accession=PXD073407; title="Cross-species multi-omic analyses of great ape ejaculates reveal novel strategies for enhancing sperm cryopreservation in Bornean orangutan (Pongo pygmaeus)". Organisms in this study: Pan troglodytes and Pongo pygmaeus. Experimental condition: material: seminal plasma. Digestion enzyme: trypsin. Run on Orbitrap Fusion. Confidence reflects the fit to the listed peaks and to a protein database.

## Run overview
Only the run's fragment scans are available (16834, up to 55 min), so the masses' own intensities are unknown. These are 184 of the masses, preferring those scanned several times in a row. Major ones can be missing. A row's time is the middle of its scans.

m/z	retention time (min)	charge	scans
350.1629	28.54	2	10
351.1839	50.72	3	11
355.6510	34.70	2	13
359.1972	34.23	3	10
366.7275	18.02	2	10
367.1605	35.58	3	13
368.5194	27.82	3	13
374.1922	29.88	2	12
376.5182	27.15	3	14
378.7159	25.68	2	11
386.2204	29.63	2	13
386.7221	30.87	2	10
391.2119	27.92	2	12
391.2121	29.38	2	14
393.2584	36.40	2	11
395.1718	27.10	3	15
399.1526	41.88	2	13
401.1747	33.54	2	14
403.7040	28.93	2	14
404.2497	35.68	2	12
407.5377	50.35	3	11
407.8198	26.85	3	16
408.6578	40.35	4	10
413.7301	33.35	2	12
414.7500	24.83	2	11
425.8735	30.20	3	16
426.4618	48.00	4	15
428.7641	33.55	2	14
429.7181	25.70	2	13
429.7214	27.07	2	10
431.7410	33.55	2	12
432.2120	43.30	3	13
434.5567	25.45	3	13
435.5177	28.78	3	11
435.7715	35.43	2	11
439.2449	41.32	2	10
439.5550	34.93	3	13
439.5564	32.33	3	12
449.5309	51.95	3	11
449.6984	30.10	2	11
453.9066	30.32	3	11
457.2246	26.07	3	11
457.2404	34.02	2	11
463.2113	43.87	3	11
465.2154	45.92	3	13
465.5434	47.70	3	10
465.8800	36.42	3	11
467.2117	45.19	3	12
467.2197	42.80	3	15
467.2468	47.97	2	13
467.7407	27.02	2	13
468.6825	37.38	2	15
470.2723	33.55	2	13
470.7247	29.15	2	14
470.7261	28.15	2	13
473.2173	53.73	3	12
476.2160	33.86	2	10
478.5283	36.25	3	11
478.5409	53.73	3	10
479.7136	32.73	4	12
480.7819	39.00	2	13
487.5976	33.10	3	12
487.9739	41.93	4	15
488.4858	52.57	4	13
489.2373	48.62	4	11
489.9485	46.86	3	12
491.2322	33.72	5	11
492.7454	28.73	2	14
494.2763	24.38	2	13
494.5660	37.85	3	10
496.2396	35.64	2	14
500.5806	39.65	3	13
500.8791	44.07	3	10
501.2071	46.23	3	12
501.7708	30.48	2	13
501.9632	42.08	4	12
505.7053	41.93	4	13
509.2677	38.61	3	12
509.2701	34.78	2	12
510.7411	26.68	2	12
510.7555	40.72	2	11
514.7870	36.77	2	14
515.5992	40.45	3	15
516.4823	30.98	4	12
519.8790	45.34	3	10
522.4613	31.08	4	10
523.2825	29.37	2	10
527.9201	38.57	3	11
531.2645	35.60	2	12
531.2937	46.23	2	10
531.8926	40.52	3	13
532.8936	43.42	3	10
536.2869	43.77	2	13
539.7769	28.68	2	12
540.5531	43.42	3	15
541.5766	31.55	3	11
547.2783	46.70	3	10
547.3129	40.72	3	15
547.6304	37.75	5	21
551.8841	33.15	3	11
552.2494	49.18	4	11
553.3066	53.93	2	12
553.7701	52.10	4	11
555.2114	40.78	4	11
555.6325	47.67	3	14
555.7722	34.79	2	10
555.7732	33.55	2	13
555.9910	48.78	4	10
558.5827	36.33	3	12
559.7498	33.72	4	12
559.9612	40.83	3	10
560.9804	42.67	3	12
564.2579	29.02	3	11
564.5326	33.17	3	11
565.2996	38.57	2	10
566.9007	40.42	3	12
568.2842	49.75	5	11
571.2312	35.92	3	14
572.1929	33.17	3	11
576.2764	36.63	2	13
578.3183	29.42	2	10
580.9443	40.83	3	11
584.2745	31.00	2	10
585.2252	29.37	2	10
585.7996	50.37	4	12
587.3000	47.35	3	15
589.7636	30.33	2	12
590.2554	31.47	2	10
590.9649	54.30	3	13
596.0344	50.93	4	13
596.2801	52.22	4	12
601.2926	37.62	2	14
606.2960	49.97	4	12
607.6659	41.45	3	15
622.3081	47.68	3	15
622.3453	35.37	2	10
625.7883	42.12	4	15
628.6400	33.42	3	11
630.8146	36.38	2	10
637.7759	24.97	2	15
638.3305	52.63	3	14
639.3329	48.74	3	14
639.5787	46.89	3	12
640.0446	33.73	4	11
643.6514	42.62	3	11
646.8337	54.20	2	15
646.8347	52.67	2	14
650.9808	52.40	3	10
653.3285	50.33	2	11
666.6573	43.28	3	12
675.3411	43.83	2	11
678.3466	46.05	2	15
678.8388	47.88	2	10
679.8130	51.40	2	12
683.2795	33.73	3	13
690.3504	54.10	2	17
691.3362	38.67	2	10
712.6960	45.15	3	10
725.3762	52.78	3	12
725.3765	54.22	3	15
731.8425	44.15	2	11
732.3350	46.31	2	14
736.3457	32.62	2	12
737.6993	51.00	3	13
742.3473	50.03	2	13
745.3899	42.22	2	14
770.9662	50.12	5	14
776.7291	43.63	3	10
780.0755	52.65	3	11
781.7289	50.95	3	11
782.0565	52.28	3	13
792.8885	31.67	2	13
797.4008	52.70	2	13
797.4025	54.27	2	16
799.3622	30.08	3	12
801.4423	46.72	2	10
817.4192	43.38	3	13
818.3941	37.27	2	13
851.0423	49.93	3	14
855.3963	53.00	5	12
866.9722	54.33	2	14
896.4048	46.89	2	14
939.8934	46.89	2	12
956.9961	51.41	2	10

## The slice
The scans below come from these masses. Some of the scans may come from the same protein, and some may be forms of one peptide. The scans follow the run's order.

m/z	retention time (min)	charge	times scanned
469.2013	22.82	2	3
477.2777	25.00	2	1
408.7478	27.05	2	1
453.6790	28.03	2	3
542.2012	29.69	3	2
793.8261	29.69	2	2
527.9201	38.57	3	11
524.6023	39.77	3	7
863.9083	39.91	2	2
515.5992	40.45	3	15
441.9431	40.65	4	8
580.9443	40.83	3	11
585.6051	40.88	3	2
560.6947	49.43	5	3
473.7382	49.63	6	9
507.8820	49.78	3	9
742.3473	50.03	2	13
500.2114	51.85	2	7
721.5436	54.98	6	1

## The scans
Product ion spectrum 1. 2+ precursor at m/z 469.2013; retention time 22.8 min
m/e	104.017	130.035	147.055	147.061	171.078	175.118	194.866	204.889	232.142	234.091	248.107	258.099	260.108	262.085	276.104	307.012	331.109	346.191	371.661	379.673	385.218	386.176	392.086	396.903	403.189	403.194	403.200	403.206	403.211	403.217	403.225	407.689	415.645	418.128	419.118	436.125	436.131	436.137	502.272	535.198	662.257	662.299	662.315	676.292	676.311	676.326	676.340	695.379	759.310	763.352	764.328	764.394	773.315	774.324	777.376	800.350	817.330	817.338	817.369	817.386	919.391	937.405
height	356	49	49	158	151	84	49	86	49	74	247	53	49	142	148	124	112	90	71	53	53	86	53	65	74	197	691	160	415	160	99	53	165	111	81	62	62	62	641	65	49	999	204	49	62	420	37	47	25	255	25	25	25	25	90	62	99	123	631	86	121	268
Proposed peptide: C(+71.04)TC(+57.02)VGNGR
Est. probability: 90%
Source protein: Fibronectin (FN1, A0A6D2WFV4)
Assigned peaks: [(147.061, "a1"), (175.118, "y1"), (232.142, "y2"), (248.107, "a2"), (276.104, "b2"), (386.176, "y4-NH3"), (403.206, "y4"), (418.128, "b3-H2O"), (436.131, "b3"), (502.272, "y5"), (535.198, "b4"), (662.299, "y6"), (763.352, "y7")]

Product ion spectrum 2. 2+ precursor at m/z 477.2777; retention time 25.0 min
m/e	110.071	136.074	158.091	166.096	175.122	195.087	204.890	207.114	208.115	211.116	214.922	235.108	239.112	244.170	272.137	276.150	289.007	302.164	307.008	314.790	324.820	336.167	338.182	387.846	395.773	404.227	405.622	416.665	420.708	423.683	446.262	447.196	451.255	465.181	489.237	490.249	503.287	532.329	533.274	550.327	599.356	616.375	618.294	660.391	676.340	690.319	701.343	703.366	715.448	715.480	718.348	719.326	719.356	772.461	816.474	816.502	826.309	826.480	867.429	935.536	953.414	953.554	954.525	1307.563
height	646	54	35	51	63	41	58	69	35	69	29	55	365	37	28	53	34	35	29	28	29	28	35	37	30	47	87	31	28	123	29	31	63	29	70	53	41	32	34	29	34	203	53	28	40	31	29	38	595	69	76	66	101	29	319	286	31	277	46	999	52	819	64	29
Proposed peptide: HTVLVQTR
Est. probability: 99%
Source protein: Fibronectin (FN1, A0A6D2WFV4)
Assigned peaks: [(110.071, "imm(H)"), (158.091, "y1-NH3"), (175.122, "y1"), (211.116, "a2"), (239.112, "b2"), (338.182, "b3"), (404.227, "y3"), (503.287, "y4"), (532.329, "b5-H2O"), (550.327, "b5"), (599.356, "y5-NH3"), (616.375, "y5"), (660.391, "b6-H2O"), (715.448, "y6"), (816.502, "y7"), (953.554, "prec")]

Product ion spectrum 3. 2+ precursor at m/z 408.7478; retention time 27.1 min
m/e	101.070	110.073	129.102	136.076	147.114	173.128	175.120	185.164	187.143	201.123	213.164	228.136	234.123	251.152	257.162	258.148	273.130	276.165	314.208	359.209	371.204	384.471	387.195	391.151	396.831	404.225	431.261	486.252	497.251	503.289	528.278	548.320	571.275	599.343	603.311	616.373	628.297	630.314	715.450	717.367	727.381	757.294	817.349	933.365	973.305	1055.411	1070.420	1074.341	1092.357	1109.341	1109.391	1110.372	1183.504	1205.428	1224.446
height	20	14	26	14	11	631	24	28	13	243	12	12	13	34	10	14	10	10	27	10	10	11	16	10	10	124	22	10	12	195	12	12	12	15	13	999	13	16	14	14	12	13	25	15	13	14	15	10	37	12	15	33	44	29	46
Against scan 2, the neutral mass is about 137.06 Da lighter. Shared peaks include scan 2's y1, y3, y4, y5 and y6. Shifted by that mass: scan 2's b3 to 201.123 (b2 here).
Proposed peptide: TVLVQTR
Est. probability: 99%
Source protein: Fibronectin (FN1, A0A6D2WFV4)
Assigned peaks: [(101.070, "imm(Q)"), (173.128, "a2"), (175.120, "y1"), (201.123, "b2"), (276.165, "y2"), (314.208, "b3"), (387.195, "y3-NH3"), (404.225, "y3"), (503.289, "y4"), (599.343, "y5-NH3"), (616.373, "y5"), (715.450, "y6")]

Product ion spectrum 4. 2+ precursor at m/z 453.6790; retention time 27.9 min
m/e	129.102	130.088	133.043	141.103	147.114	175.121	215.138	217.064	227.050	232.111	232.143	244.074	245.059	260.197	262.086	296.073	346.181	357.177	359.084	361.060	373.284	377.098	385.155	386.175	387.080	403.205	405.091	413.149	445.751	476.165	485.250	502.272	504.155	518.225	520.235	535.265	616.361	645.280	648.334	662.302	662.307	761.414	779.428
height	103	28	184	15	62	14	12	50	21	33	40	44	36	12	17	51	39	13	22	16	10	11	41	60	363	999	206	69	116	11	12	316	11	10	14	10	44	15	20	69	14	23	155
Relative to scan 1, this peptide measures about 31.04 Da lighter. Recurring here: that scan's y1, y2, y4, y5 and y6. Shifted by that mass: scan 1's b2 to 245.059, b3 to 405.091, b4 to 504.155.
Proposed peptide: C(+39.99)TC(+57.02)VGNGR
Est. probability: 75%
Source protein: Fibronectin (FN1, A0A6D2WFV4), if the peptide is right
Assigned peaks: [(133.043, "imm(C(cam))"), (175.121, "y1"), (217.064, "a2"), (227.050, "b2-H2O"), (232.143, "y2"), (244.074, "int. TC(+57.02)-H2O"), (245.059, "b2"), (262.086, "int. TC(+57.02)"), (346.181, "y3"), (377.098, "a3"), (386.175, "y4-NH3"), (387.080, "b3-H2O"), (403.205, "y4"), (405.091, "b3"), (476.165, "a4"), (485.250, "y5-NH3"), (502.272, "y5"), (504.155, "b4"), (645.280, "y6-NH3"), (662.302, "y6")]

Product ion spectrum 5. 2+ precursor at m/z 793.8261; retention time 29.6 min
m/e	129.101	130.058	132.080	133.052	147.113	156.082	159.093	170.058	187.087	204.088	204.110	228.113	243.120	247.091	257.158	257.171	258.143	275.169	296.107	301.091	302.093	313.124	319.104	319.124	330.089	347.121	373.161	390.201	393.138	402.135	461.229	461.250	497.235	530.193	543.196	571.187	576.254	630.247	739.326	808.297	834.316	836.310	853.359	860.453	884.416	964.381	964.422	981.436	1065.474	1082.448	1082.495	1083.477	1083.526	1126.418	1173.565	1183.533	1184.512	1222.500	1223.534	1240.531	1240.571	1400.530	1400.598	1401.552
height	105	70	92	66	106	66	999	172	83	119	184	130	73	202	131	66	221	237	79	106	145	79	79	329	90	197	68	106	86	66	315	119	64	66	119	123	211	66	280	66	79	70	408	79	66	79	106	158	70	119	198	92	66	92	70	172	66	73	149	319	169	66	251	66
Proposed peptide: WC(+57.02)GTTQNYDADQK
Est. probability: 99%
Source protein: Fibronectin (FN1, A0A6D2WFV4)
Assigned peaks: [(129.101, "y1-H2O"), (147.113, "y1"), (159.093, "imm(W)"), (258.143, "y2-NH3"), (275.169, "y2"), (319.104, "int. C(+57.02)GT"), (319.124, "a2"), (347.121, "b2"), (390.201, "y3"), (393.138, "int. NYD"), (461.229, "y4"), (576.254, "y5"), (739.326, "y6"), (853.359, "y7"), (981.436, "y8"), (1082.495, "y9"), (1126.418, "b9"), (1183.533, "y10"), (1223.534, "y11-NH3"), (1240.531, "y11"), (1400.598, "y12")]

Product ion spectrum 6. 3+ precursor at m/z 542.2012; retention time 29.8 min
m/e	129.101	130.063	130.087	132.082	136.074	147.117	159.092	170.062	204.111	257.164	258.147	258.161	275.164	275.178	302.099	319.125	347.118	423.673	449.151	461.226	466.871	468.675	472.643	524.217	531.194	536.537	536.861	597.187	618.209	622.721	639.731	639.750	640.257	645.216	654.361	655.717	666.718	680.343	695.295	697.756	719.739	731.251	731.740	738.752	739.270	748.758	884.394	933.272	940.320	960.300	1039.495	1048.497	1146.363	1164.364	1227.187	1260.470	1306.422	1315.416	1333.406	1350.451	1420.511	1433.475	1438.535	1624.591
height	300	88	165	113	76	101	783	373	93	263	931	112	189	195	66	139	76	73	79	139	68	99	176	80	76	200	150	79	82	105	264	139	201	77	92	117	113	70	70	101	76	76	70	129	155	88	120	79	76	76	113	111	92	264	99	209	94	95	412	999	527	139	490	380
Proposed peptide: WC(+57.02)GTTQNYDADQK + a calcium ion in place of two protons (+37.947 Da) (site open)
Est. probability: 35%
Source protein: Fibronectin (FN1, A0A6D2WFV4), if the peptide is right
Assigned peaks: [(129.101, "y1-H2O"), (130.087, "y1-NH3"), (136.074, "imm(Y)"), (159.092, "imm(W)"), (257.164, "y2-H2O"), (258.147, "y2-NH3"), (319.125, "a2"), (347.118, "b2"), (461.226, "y4"), (536.537, "prec-NH3^3"), (597.187, "y5-NH3"), (639.750, "y11^2"), (640.257, "y11^2+i"), (1146.363, "b9-H2O"), (1164.364, "b9"), (1260.470, "y11-H2O"), (1333.406, "b11-NH3"), (1350.451, "b11"), (1420.511, "y12-H2O"), (1438.535, "y12")]

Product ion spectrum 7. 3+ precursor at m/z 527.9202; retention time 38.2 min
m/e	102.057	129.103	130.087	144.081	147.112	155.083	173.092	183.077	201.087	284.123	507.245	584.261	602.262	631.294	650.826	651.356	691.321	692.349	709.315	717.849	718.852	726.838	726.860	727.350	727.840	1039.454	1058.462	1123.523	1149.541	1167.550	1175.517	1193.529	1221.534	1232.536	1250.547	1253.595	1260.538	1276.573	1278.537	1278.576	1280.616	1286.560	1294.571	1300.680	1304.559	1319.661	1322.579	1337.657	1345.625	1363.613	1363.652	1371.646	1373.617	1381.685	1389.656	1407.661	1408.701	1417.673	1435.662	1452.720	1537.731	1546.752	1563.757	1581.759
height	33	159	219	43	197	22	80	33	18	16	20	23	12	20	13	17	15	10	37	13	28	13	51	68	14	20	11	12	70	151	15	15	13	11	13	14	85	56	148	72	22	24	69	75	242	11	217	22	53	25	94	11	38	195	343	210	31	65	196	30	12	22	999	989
Proposed peptide: no peptide assigned

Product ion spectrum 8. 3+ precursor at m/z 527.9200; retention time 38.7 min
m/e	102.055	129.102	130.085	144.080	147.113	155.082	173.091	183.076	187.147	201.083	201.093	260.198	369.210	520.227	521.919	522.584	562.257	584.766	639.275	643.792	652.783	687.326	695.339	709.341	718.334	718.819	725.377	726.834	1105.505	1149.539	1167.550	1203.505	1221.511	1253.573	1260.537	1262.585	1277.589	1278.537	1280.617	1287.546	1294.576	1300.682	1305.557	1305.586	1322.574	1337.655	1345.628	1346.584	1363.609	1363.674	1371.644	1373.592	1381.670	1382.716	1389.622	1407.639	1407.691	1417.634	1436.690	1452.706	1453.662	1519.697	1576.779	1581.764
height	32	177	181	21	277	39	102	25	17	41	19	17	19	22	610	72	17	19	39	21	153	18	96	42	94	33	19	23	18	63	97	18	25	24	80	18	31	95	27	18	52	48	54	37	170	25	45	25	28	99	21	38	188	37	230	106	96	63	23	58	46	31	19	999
Proposed peptide: none found

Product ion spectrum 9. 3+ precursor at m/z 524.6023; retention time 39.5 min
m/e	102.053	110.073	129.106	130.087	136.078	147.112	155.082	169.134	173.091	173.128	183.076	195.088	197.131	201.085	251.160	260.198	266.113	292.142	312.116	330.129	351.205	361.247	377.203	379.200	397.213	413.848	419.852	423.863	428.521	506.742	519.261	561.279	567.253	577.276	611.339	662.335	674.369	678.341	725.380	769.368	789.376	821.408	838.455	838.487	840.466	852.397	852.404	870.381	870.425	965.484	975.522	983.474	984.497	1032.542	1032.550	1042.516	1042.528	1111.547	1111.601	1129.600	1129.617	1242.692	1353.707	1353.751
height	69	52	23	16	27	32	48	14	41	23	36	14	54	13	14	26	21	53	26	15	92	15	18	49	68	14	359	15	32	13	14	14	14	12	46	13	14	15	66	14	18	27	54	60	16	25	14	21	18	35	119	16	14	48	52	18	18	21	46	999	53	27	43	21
Proposed peptide: EAT(+27.99)IPGHLNSYTIK
Est. probability: 85%
Source protein: Fibronectin (FN1, A0A6D2WFV4)
Assigned peaks: [(102.053, "a1"), (110.073, "imm(H)"), (130.087, "y1-NH3"), (136.078, "imm(Y)"), (147.112, "y1"), (155.082, "int. PG"), (173.091, "a2"), (183.076, "b2-H2O"), (195.088, "int. GH"), (201.085, "b2"), (260.198, "y2"), (292.142, "int. PGH"), (312.116, "b3-H2O"), (330.129, "b3"), (361.247, "y3"), (611.339, "y5"), (725.380, "y6"), (838.455, "y7"), (975.522, "y8"), (1032.550, "y9"), (1111.601, "y10-H2O"), (1129.600, "y10"), (1242.692, "y11"), (1353.707, "y12-H2O")]

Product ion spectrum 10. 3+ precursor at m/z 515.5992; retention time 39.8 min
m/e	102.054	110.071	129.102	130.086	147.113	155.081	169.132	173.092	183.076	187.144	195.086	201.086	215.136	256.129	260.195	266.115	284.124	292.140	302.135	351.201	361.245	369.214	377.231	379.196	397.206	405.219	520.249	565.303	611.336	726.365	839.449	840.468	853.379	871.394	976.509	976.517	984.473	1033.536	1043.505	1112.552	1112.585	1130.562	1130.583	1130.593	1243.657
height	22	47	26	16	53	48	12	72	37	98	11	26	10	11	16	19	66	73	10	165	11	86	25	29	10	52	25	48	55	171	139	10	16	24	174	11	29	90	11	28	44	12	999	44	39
Relative to scan 9, the neutral mass is about 27.01 Da lighter. Recurring here: that scan's b2, y1, y2, y3 and y5.
Proposed peptide: EATIPGHLN(+0.98)SYTIK
Est. probability: 99%
Source protein: Fibronectin (FN1, A0A6D2WFV4)
Assigned peaks: [(102.054, "a1"), (110.071, "imm(H)"), (129.102, "y1-H2O"), (130.086, "y1-NH3"), (147.113, "y1"), (155.081, "int. PG"), (173.092, "a2"), (183.076, "b2-H2O"), (195.086, "int. GH"), (201.086, "b2"), (260.195, "y2"), (284.124, "b3-H2O"), (292.140, "int. PGH"), (302.135, "b3"), (361.245, "y3"), (369.214, "int. TIPG"), (397.206, "b4-H2O"), (520.249, "int. PGHLN(+0.98)"), (611.336, "y5"), (726.365, "y6"), (839.449, "y7"), (976.509, "y8"), (1033.536, "y9"), (1112.585, "y10-H2O"), (1130.583, "y10"), (1243.657, "y11")]

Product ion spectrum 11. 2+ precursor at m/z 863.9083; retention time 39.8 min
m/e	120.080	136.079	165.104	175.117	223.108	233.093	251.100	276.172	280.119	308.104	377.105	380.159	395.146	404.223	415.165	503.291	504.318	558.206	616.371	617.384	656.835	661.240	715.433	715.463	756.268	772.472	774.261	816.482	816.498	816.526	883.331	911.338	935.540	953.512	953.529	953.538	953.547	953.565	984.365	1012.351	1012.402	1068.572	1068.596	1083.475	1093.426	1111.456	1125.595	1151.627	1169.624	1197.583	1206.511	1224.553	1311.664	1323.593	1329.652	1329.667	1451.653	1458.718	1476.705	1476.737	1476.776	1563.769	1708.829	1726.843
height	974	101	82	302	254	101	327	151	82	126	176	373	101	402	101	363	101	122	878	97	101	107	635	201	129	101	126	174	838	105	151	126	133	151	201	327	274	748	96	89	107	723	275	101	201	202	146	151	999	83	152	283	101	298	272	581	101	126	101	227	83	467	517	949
Compared with scan 2, this peptide measures about 773.26 Da heavier. Recurring here: that scan's y1, y3, y4, y5, y6 and y7. Shifted by that mass: that scan's b3 to 1111.456 (b9 here), b5 to 1323.593 (b11 here).
Proposed peptide: YSFC(+57.02)TDHTVLVQTR
Est. probability: 99%
Source protein: Fibronectin (FN1, A0A6D2WFV4)
Assigned peaks: [(120.080, "imm(F)"), (175.117, "y1"), (223.108, "a2"), (233.093, "b2-H2O"), (251.100, "b2"), (276.172, "y2"), (308.104, "int. FC(+57.02)"), (380.159, "b3-H2O"), (404.223, "y3"), (503.291, "y4"), (558.206, "b4"), (616.371, "y5"), (715.433, "y6"), (756.268, "b6-H2O"), (774.261, "b6"), (816.498, "y7"), (883.331, "a7"), (911.338, "b7"), (935.540, "y8-H2O"), (953.547, "y8"), (1012.402, "b8"), (1068.572, "y9"), (1093.426, "b9-H2O"), (1111.456, "b9"), (1151.627, "y10-H2O"), (1169.624, "y10"), (1206.511, "b10-H2O"), (1224.553, "b10"), (1311.664, "y11-H2O"), (1323.593, "b11"), (1329.652, "y11"), (1451.653, "b12"), (1458.718, "y12-H2O"), (1476.737, "y12"), (1563.769, "y13")]

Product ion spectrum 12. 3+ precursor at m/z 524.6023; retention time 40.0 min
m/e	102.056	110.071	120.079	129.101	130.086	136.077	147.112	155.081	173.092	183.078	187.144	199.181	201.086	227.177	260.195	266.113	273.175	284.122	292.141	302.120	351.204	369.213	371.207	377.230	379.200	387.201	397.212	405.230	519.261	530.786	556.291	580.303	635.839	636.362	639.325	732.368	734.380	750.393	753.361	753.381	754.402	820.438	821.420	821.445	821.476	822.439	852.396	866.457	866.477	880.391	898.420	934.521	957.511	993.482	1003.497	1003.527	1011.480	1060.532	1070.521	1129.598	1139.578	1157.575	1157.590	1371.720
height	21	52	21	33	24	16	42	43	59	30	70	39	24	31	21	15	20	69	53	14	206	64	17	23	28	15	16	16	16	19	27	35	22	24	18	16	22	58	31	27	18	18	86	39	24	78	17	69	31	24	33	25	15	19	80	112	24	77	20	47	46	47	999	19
Same precursor as scan 9. A modification may sit on another residue here, which would move the fragments between the two sites. The peaks in common include that scan's b2, y1 and y2.
Proposed peptide: EATIPGHLNS(+27.99)YTIK
Est. probability: 60%
Lower-ranked matches: EATIPGHLNSYT(+27.99)IK (30%)
The fragments leave the site open.
Source protein: Fibronectin (FN1, A0A6D2WFV4)
Assigned peaks, taking the likeliest candidate: [(102.056, "a1"), (110.071, "imm(H)"), (129.101, "y1-H2O"), (130.086, "y1-NH3"), (136.077, "imm(Y)"), (147.112, "y1"), (155.081, "int. PG"), (173.092, "a2"), (183.078, "b2-H2O"), (201.086, "b2"), (260.195, "y2"), (284.122, "b3-H2O"), (292.141, "int. PGH"), (369.213, "int. TIPG"), (519.261, "int. PGHLN"), (635.839, "y11^2"), (639.325, "y5"), (753.381, "y6"), (866.457, "y7"), (1060.532, "y9"), (1139.578, "y10-H2O"), (1157.590, "y10"), (1371.720, "y12")]

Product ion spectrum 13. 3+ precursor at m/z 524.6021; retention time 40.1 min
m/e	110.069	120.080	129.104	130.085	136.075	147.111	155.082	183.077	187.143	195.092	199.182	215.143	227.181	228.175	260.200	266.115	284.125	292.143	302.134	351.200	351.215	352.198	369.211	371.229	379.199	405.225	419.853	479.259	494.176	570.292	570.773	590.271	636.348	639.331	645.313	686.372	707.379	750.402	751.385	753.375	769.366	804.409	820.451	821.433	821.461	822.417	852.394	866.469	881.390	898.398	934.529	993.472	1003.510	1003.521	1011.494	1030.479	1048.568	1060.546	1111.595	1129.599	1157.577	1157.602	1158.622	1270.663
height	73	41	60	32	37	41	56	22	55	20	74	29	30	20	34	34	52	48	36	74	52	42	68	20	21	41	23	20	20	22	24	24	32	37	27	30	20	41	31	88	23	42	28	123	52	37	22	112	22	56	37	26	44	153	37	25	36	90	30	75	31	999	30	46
Compared with scan 10, this peptide measures about 27.01 Da heavier. Recurring here: that scan's b3, y1 and y2. Moved by the same mass: that scan's y6 to 753.375, y7 to 866.469, y8 to 1003.521, y9 to 1060.546, y10 to 1157.602.
Proposed peptide: EATIPGHLNSYT(+27.99)IK
Est. probability: 55%
Lower-ranked matches: EATIPGHLNS(+27.99)YTIK (35%)
The fragments leave the site open.
Source protein: Fibronectin (FN1, A0A6D2WFV4)
Assigned peaks, taking the likeliest candidate: [(110.069, "imm(H)"), (130.085, "y1-NH3"), (136.075, "imm(Y)"), (147.111, "y1"), (155.082, "int. PG"), (183.077, "b2-H2O"), (260.200, "y2"), (284.125, "b3-H2O"), (292.143, "int. PGH"), (302.134, "b3"), (369.211, "int. TIPG"), (371.229, "y3-H2O"), (405.225, "int. IPGH"), (570.292, "y10-H2O^2"), (639.331, "y5"), (686.372, "y12^2"), (753.375, "y6"), (866.469, "y7"), (1003.521, "y8"), (1060.546, "y9"), (1157.602, "y10"), (1270.663, "y11")]

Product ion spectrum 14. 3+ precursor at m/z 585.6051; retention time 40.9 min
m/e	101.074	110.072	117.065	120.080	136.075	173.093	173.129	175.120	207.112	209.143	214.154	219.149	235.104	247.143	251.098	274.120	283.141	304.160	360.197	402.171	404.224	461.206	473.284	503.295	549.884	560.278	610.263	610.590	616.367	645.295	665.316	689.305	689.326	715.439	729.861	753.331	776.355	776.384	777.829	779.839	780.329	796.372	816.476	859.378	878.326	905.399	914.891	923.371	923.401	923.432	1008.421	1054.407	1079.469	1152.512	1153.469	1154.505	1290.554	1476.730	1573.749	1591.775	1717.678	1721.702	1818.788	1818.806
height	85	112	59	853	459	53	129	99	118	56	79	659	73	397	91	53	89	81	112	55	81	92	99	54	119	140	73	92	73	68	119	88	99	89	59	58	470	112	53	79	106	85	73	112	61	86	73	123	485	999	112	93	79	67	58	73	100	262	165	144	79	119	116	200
Proposed peptide: YS(+27.99)FC(+57.02)TDHTVLVQTR
Est. probability: 20%
Lower-ranked matches: YSFC(+57.02)TDHT(+27.99)VLVQTR (15%); YSFC(+57.02)T(+27.99)DHTVLVQTR (15%)
The fragments leave the site open.
Source protein: Fibronectin (FN1, A0A6D2WFV4), if the peptide is right
Assigned peaks, taking the likeliest candidate: [(110.072, "imm(H)"), (120.080, "imm(F)"), (136.075, "imm(Y)"), (175.120, "y1"), (251.098, "a2"), (404.224, "y3"), (503.295, "y4"), (616.367, "y5"), (715.439, "y6"), (729.861, "y12-H2O^2"), (796.372, "y13^2"), (1476.730, "y12"), (1573.749, "y13-H2O"), (1591.775, "y13")]

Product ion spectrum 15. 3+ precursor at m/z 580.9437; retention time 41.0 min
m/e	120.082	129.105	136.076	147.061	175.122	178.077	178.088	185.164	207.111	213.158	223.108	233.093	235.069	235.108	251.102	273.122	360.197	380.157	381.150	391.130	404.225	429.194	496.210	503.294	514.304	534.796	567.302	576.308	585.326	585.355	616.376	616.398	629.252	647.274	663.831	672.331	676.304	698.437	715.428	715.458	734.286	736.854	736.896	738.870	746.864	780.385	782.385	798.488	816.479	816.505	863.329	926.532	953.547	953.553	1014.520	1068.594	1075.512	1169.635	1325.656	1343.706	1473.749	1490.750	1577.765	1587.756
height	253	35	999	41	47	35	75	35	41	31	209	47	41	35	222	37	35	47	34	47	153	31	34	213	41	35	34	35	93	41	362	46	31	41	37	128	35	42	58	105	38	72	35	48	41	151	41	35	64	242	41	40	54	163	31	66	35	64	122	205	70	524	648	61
Compared with scan 11, this peptide measures about 14.01 Da heavier. Recurring here: that scan's y1, y3, y4, y5, y7, y8, y9 and y10. Moved by the same mass: scan 11's y12 to 1490.750, y13 to 1577.765.
Proposed peptide: YSFC(+71.04)TDHTVLVQTR
Est. probability: 90%
Source protein: Fibronectin (FN1, A0A6D2WFV4)
Assigned peaks: [(120.082, "imm(F)"), (136.076, "imm(Y)"), (175.122, "y1"), (223.108, "a2"), (233.093, "b2-H2O"), (235.108, "int. SF"), (251.102, "b2"), (380.157, "b3-H2O"), (391.130, "int. C(+71.04)TD"), (404.225, "y3"), (503.294, "y4"), (534.796, "y9^2"), (576.308, "y10-H2O^2"), (585.326, "y10^2"), (616.376, "y5"), (663.831, "y11-NH3^2"), (672.331, "y11^2"), (715.458, "y6"), (780.385, "y13-H2O^2"), (798.488, "y7-H2O"), (816.505, "y7"), (953.553, "y8"), (1068.594, "y9"), (1169.635, "y10"), (1325.656, "y11-H2O"), (1343.706, "y11"), (1473.749, "y12-NH3"), (1490.750, "y12"), (1577.765, "y13")]

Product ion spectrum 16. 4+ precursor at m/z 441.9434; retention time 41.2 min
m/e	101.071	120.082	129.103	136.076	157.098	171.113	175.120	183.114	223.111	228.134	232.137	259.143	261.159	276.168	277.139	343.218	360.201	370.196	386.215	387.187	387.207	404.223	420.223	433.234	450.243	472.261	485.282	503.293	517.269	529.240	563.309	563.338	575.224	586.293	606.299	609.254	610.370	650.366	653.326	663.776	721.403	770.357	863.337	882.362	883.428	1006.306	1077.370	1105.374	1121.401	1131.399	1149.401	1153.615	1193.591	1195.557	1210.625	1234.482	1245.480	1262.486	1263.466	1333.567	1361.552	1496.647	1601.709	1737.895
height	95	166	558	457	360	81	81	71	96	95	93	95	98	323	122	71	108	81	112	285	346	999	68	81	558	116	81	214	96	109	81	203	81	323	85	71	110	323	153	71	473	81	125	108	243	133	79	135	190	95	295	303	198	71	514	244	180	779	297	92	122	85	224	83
Proposed peptide: YSFC(+57.02)TDHTVLVQTR and a calcium ion in place of two protons (+37.947 Da), position not fixed by the fragments
Est. probability: 40%
Source protein: Fibronectin (FN1, A0A6D2WFV4), if the peptide is right
Assigned peaks: [(101.071, "imm(Q)"), (120.082, "imm(F)"), (136.076, "imm(Y)"), (175.120, "y1"), (223.111, "a2"), (259.143, "y2-NH3"), (276.168, "y2"), (386.215, "y3-H2O"), (404.223, "y3"), (485.282, "y4-H2O"), (503.293, "y4"), (1121.401, "a9"), (1131.399, "b9-H2O"), (1149.401, "b9"), (1234.482, "a10"), (1262.486, "b10"), (1333.567, "a11"), (1361.552, "b11"), (1601.709, "y13")]

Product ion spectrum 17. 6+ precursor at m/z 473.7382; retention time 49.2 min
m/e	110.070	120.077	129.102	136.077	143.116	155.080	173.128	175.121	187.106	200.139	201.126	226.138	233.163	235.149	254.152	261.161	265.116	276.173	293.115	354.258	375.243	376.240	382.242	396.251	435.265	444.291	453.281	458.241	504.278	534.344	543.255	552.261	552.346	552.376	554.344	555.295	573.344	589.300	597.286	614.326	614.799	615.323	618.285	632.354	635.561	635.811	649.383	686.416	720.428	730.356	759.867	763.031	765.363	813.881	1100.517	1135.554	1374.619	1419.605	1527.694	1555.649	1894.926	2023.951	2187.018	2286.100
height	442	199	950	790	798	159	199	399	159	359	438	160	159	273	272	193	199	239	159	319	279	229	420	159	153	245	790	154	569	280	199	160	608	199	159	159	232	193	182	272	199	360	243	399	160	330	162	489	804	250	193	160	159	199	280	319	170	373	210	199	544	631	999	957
Proposed peptide: GLKPGVVYEGQLISIQQYGHQEVTR plus a calcium ion in place of two protons (+37.947 Da), site not determined
Est. probability: 35%
Source protein: Fibronectin (FN1, A0A6D2WFV4), if the peptide is right
Assigned peaks: [(110.070, "imm(H)"), (136.077, "imm(Y)"), (143.116, "a2"), (175.121, "y1"), (254.152, "int. PGV"), (435.265, "b5-H2O"), (453.281, "b5"), (534.344, "b6-H2O"), (552.346, "b6"), (1894.926, "y16"), (2023.951, "y17"), (2187.018, "y18"), (2286.100, "y19")]

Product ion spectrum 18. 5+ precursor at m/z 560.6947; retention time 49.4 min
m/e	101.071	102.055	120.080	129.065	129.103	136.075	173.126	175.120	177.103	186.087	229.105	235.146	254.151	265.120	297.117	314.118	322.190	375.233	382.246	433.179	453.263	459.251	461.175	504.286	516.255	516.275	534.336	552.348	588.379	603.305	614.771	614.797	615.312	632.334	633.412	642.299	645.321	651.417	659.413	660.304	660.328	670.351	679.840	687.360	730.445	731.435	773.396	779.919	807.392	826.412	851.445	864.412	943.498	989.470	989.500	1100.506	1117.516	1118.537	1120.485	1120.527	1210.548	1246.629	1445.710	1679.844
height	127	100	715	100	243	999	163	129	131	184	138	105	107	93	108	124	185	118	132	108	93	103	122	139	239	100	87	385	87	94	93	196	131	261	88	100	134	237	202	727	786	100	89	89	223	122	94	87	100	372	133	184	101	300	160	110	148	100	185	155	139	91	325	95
Proposed peptide: GLKPGVVYEGQLISIQQYGHQEVTR
Est. probability: 90%
Source protein: Fibronectin (FN1, A0A6D2WFV4)
Assigned peaks: [(101.071, "imm(Q)"), (102.055, "imm(E)"), (136.075, "imm(Y)"), (175.120, "y1"), (254.151, "int. PGV"), (375.233, "y3"), (382.246, "int. KPGV"), (534.336, "b6-H2O"), (552.348, "b6"), (615.312, "y5-NH3"), (632.334, "y5"), (633.412, "b7-H2O"), (645.321, "int. PGVVYE"), (651.417, "b7"), (679.840, "y11^2"), (826.412, "y7"), (989.470, "y8"), (1100.506, "y9-NH3"), (1445.710, "y12")]

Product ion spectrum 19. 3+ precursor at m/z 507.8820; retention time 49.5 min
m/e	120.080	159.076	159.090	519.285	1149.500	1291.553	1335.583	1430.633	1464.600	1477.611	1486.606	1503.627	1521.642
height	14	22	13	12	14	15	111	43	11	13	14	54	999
Proposed peptide: unidentified

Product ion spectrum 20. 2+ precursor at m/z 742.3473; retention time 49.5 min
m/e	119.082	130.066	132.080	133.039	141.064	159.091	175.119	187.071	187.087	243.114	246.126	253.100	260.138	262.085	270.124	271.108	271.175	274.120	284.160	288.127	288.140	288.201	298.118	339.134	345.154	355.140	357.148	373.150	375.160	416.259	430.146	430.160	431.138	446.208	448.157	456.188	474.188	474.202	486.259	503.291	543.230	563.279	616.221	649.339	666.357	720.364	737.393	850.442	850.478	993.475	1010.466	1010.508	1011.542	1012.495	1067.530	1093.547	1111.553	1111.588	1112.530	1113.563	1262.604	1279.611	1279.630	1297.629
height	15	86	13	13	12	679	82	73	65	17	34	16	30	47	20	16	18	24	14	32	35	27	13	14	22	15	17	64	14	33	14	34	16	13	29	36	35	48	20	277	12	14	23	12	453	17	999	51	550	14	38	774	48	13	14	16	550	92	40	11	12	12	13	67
Proposed peptide: GEWTC(+57.02)IAYSQLR
Est. probability: 99%
Source protein: Fibronectin (FN1, A0A6D2WFV4)
Assigned peaks: [(159.091, "imm(W)"), (175.119, "y1"), (187.071, "b2"), (246.126, "int. C(+57.02)I-CO"), (262.085, "int. TC(+57.02)"), (271.175, "y2-NH3"), (274.120, "int. C(+57.02)I"), (288.201, "y2"), (345.154, "a3"), (355.140, "b3-H2O"), (373.150, "b3"), (416.259, "y3"), (446.208, "int. TC(+57.02)IA"), (456.188, "b4-H2O"), (474.202, "b4"), (503.291, "y4"), (616.221, "b5-H2O"), (666.357, "y5"), (720.364, "y6-NH3"), (737.393, "y6"), (850.478, "y7"), (993.475, "y8-NH3"), (1010.508, "y8"), (1093.547, "y9-H2O"), (1111.553, "y9"), (1279.630, "y10-H2O"), (1297.629, "y10")]

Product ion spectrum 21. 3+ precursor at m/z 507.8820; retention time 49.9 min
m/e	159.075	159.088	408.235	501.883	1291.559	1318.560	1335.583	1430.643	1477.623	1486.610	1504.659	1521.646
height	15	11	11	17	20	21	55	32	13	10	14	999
Proposed peptide: no confident match

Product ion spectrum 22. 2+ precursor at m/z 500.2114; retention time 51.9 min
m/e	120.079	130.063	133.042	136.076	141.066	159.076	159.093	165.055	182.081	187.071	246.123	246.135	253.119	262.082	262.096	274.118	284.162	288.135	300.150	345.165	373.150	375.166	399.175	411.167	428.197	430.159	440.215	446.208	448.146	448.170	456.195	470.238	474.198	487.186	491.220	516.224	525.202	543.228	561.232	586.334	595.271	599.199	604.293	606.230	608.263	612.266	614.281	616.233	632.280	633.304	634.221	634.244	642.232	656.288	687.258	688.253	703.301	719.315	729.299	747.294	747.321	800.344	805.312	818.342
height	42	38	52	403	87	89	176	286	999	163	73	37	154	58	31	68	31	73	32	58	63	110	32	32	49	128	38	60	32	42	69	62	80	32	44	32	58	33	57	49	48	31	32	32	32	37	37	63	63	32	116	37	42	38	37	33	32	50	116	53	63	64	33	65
Compared with scan 20, the neutral mass is about 484.27 Da lighter. Recurring here: that scan's b2, b3 and b4. Moved by the same mass: scan 20's y5 to 182.081 (y1 here), y6 to 253.119 (y2 here).
Proposed peptide: GEWTC(+57.02)IAY
Est. probability: 98%
Source protein: Fibronectin (FN1, A0A6D2WFV4)
Assigned peaks: [(133.042, "imm(C(cam))"), (136.076, "imm(Y)"), (159.076, "a2"), (159.093, "imm(W)"), (182.081, "y1"), (187.071, "b2"), (253.119, "y2"), (288.135, "int. WT"), (373.150, "b3"), (375.166, "int. TC(+57.02)I"), (446.208, "int. TC(+57.02)IA"), (456.195, "b4-H2O"), (474.198, "b4"), (491.220, "prec-H2O^2"), (606.230, "a5"), (634.221, "b5"), (719.315, "a6"), (729.299, "b6-H2O"), (747.321, "b6"), (800.344, "b7-H2O"), (818.342, "b7")]

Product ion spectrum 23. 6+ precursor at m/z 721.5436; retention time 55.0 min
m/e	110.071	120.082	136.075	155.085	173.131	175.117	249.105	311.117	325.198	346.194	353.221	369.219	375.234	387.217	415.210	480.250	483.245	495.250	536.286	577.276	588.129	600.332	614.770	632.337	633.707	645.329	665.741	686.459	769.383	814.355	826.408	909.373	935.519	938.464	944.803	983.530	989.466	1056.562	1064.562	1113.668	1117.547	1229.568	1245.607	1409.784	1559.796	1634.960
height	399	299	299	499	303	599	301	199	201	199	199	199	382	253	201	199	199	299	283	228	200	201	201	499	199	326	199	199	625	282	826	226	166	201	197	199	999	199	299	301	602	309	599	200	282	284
Relative to scan 18, this peptide measures about 1524.78 Da heavier. Shared peaks include that scan's y1, y3, y5, y7 and y8.
Proposed peptide: EATIPGHLNSYTIKGLKPGVVYEGQLISIQQYGHQEVTR
Est. probability: 60%
Source protein: Fibronectin (FN1, A0A6D2WFV4), if the peptide is right
Assigned peaks: [(110.071, "imm(H)"), (136.075, "imm(Y)"), (175.117, "y1"), (375.234, "y3"), (495.250, "y8^2"), (632.337, "y5"), (769.383, "y6"), (826.408, "y7"), (989.466, "y8"), (1117.547, "y9"), (1245.607, "y10")]

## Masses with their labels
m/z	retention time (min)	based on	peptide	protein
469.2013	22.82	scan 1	C(+71.04)TC(+57.02)VGNGR	FN1
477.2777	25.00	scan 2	HTVLVQTR	FN1
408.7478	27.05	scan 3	TVLVQTR	FN1
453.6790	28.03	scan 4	C(+39.99)TC(+57.02)VGNGR (uncertain)	FN1, if the peptide is right
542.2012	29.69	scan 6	WC(+57.02)GTTQNYDADQK + a calcium ion in place of two protons (+37.947 Da) (site open) (only a guess)	FN1, if the peptide is right
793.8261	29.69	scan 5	WC(+57.02)GTTQNYDADQK	FN1
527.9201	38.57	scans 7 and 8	no label	-
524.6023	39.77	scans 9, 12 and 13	EAT(+27.99)IPGHLNSYTIK	FN1
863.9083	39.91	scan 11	YSFC(+57.02)TDHTVLVQTR	FN1
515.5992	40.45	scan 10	EATIPGHLN(+0.98)SYTIK	FN1
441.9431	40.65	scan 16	YSFC(+57.02)TDHTVLVQTR with a calcium ion in place of two protons (+37.947 Da) (unlocalised) (only a guess)	FN1, if the peptide is right
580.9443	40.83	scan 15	YSFC(+71.04)TDHTVLVQTR	FN1
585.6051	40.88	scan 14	YS(+27.99)FC(+57.02)TDHTVLVQTR (only a guess)	FN1, if the peptide is right
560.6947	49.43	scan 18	GLKPGVVYEGQLISIQQYGHQEVTR	FN1
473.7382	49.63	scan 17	GLKPGVVYEGQLISIQQYGHQEVTR and a calcium ion in place of two protons (+37.947 Da), position not fixed by the fragments (only a guess)	FN1, if the peptide is right
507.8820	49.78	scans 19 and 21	no label	-
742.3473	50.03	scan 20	GEWTC(+57.02)IAYSQLR	FN1
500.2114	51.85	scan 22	GEWTC(+57.02)IAY	FN1
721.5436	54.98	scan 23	EATIPGHLNSYTIKGLKPGVVYEGQLISIQQYGHQEVTR (uncertain)	FN1, if the peptide is right

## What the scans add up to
- Scans 1, 2, 3, 5, 9, 10, 11, 12, 13, 15, 18, 20 and 22: 9 peptides of Fibronectin (FN1, A0A6D2WFV4). These scans cover residues 398-411, 445-457, 496-515 and 656-694 of its 2477 residues. Scans 4, 6, 14, 16, 17 and 23 may belong here too.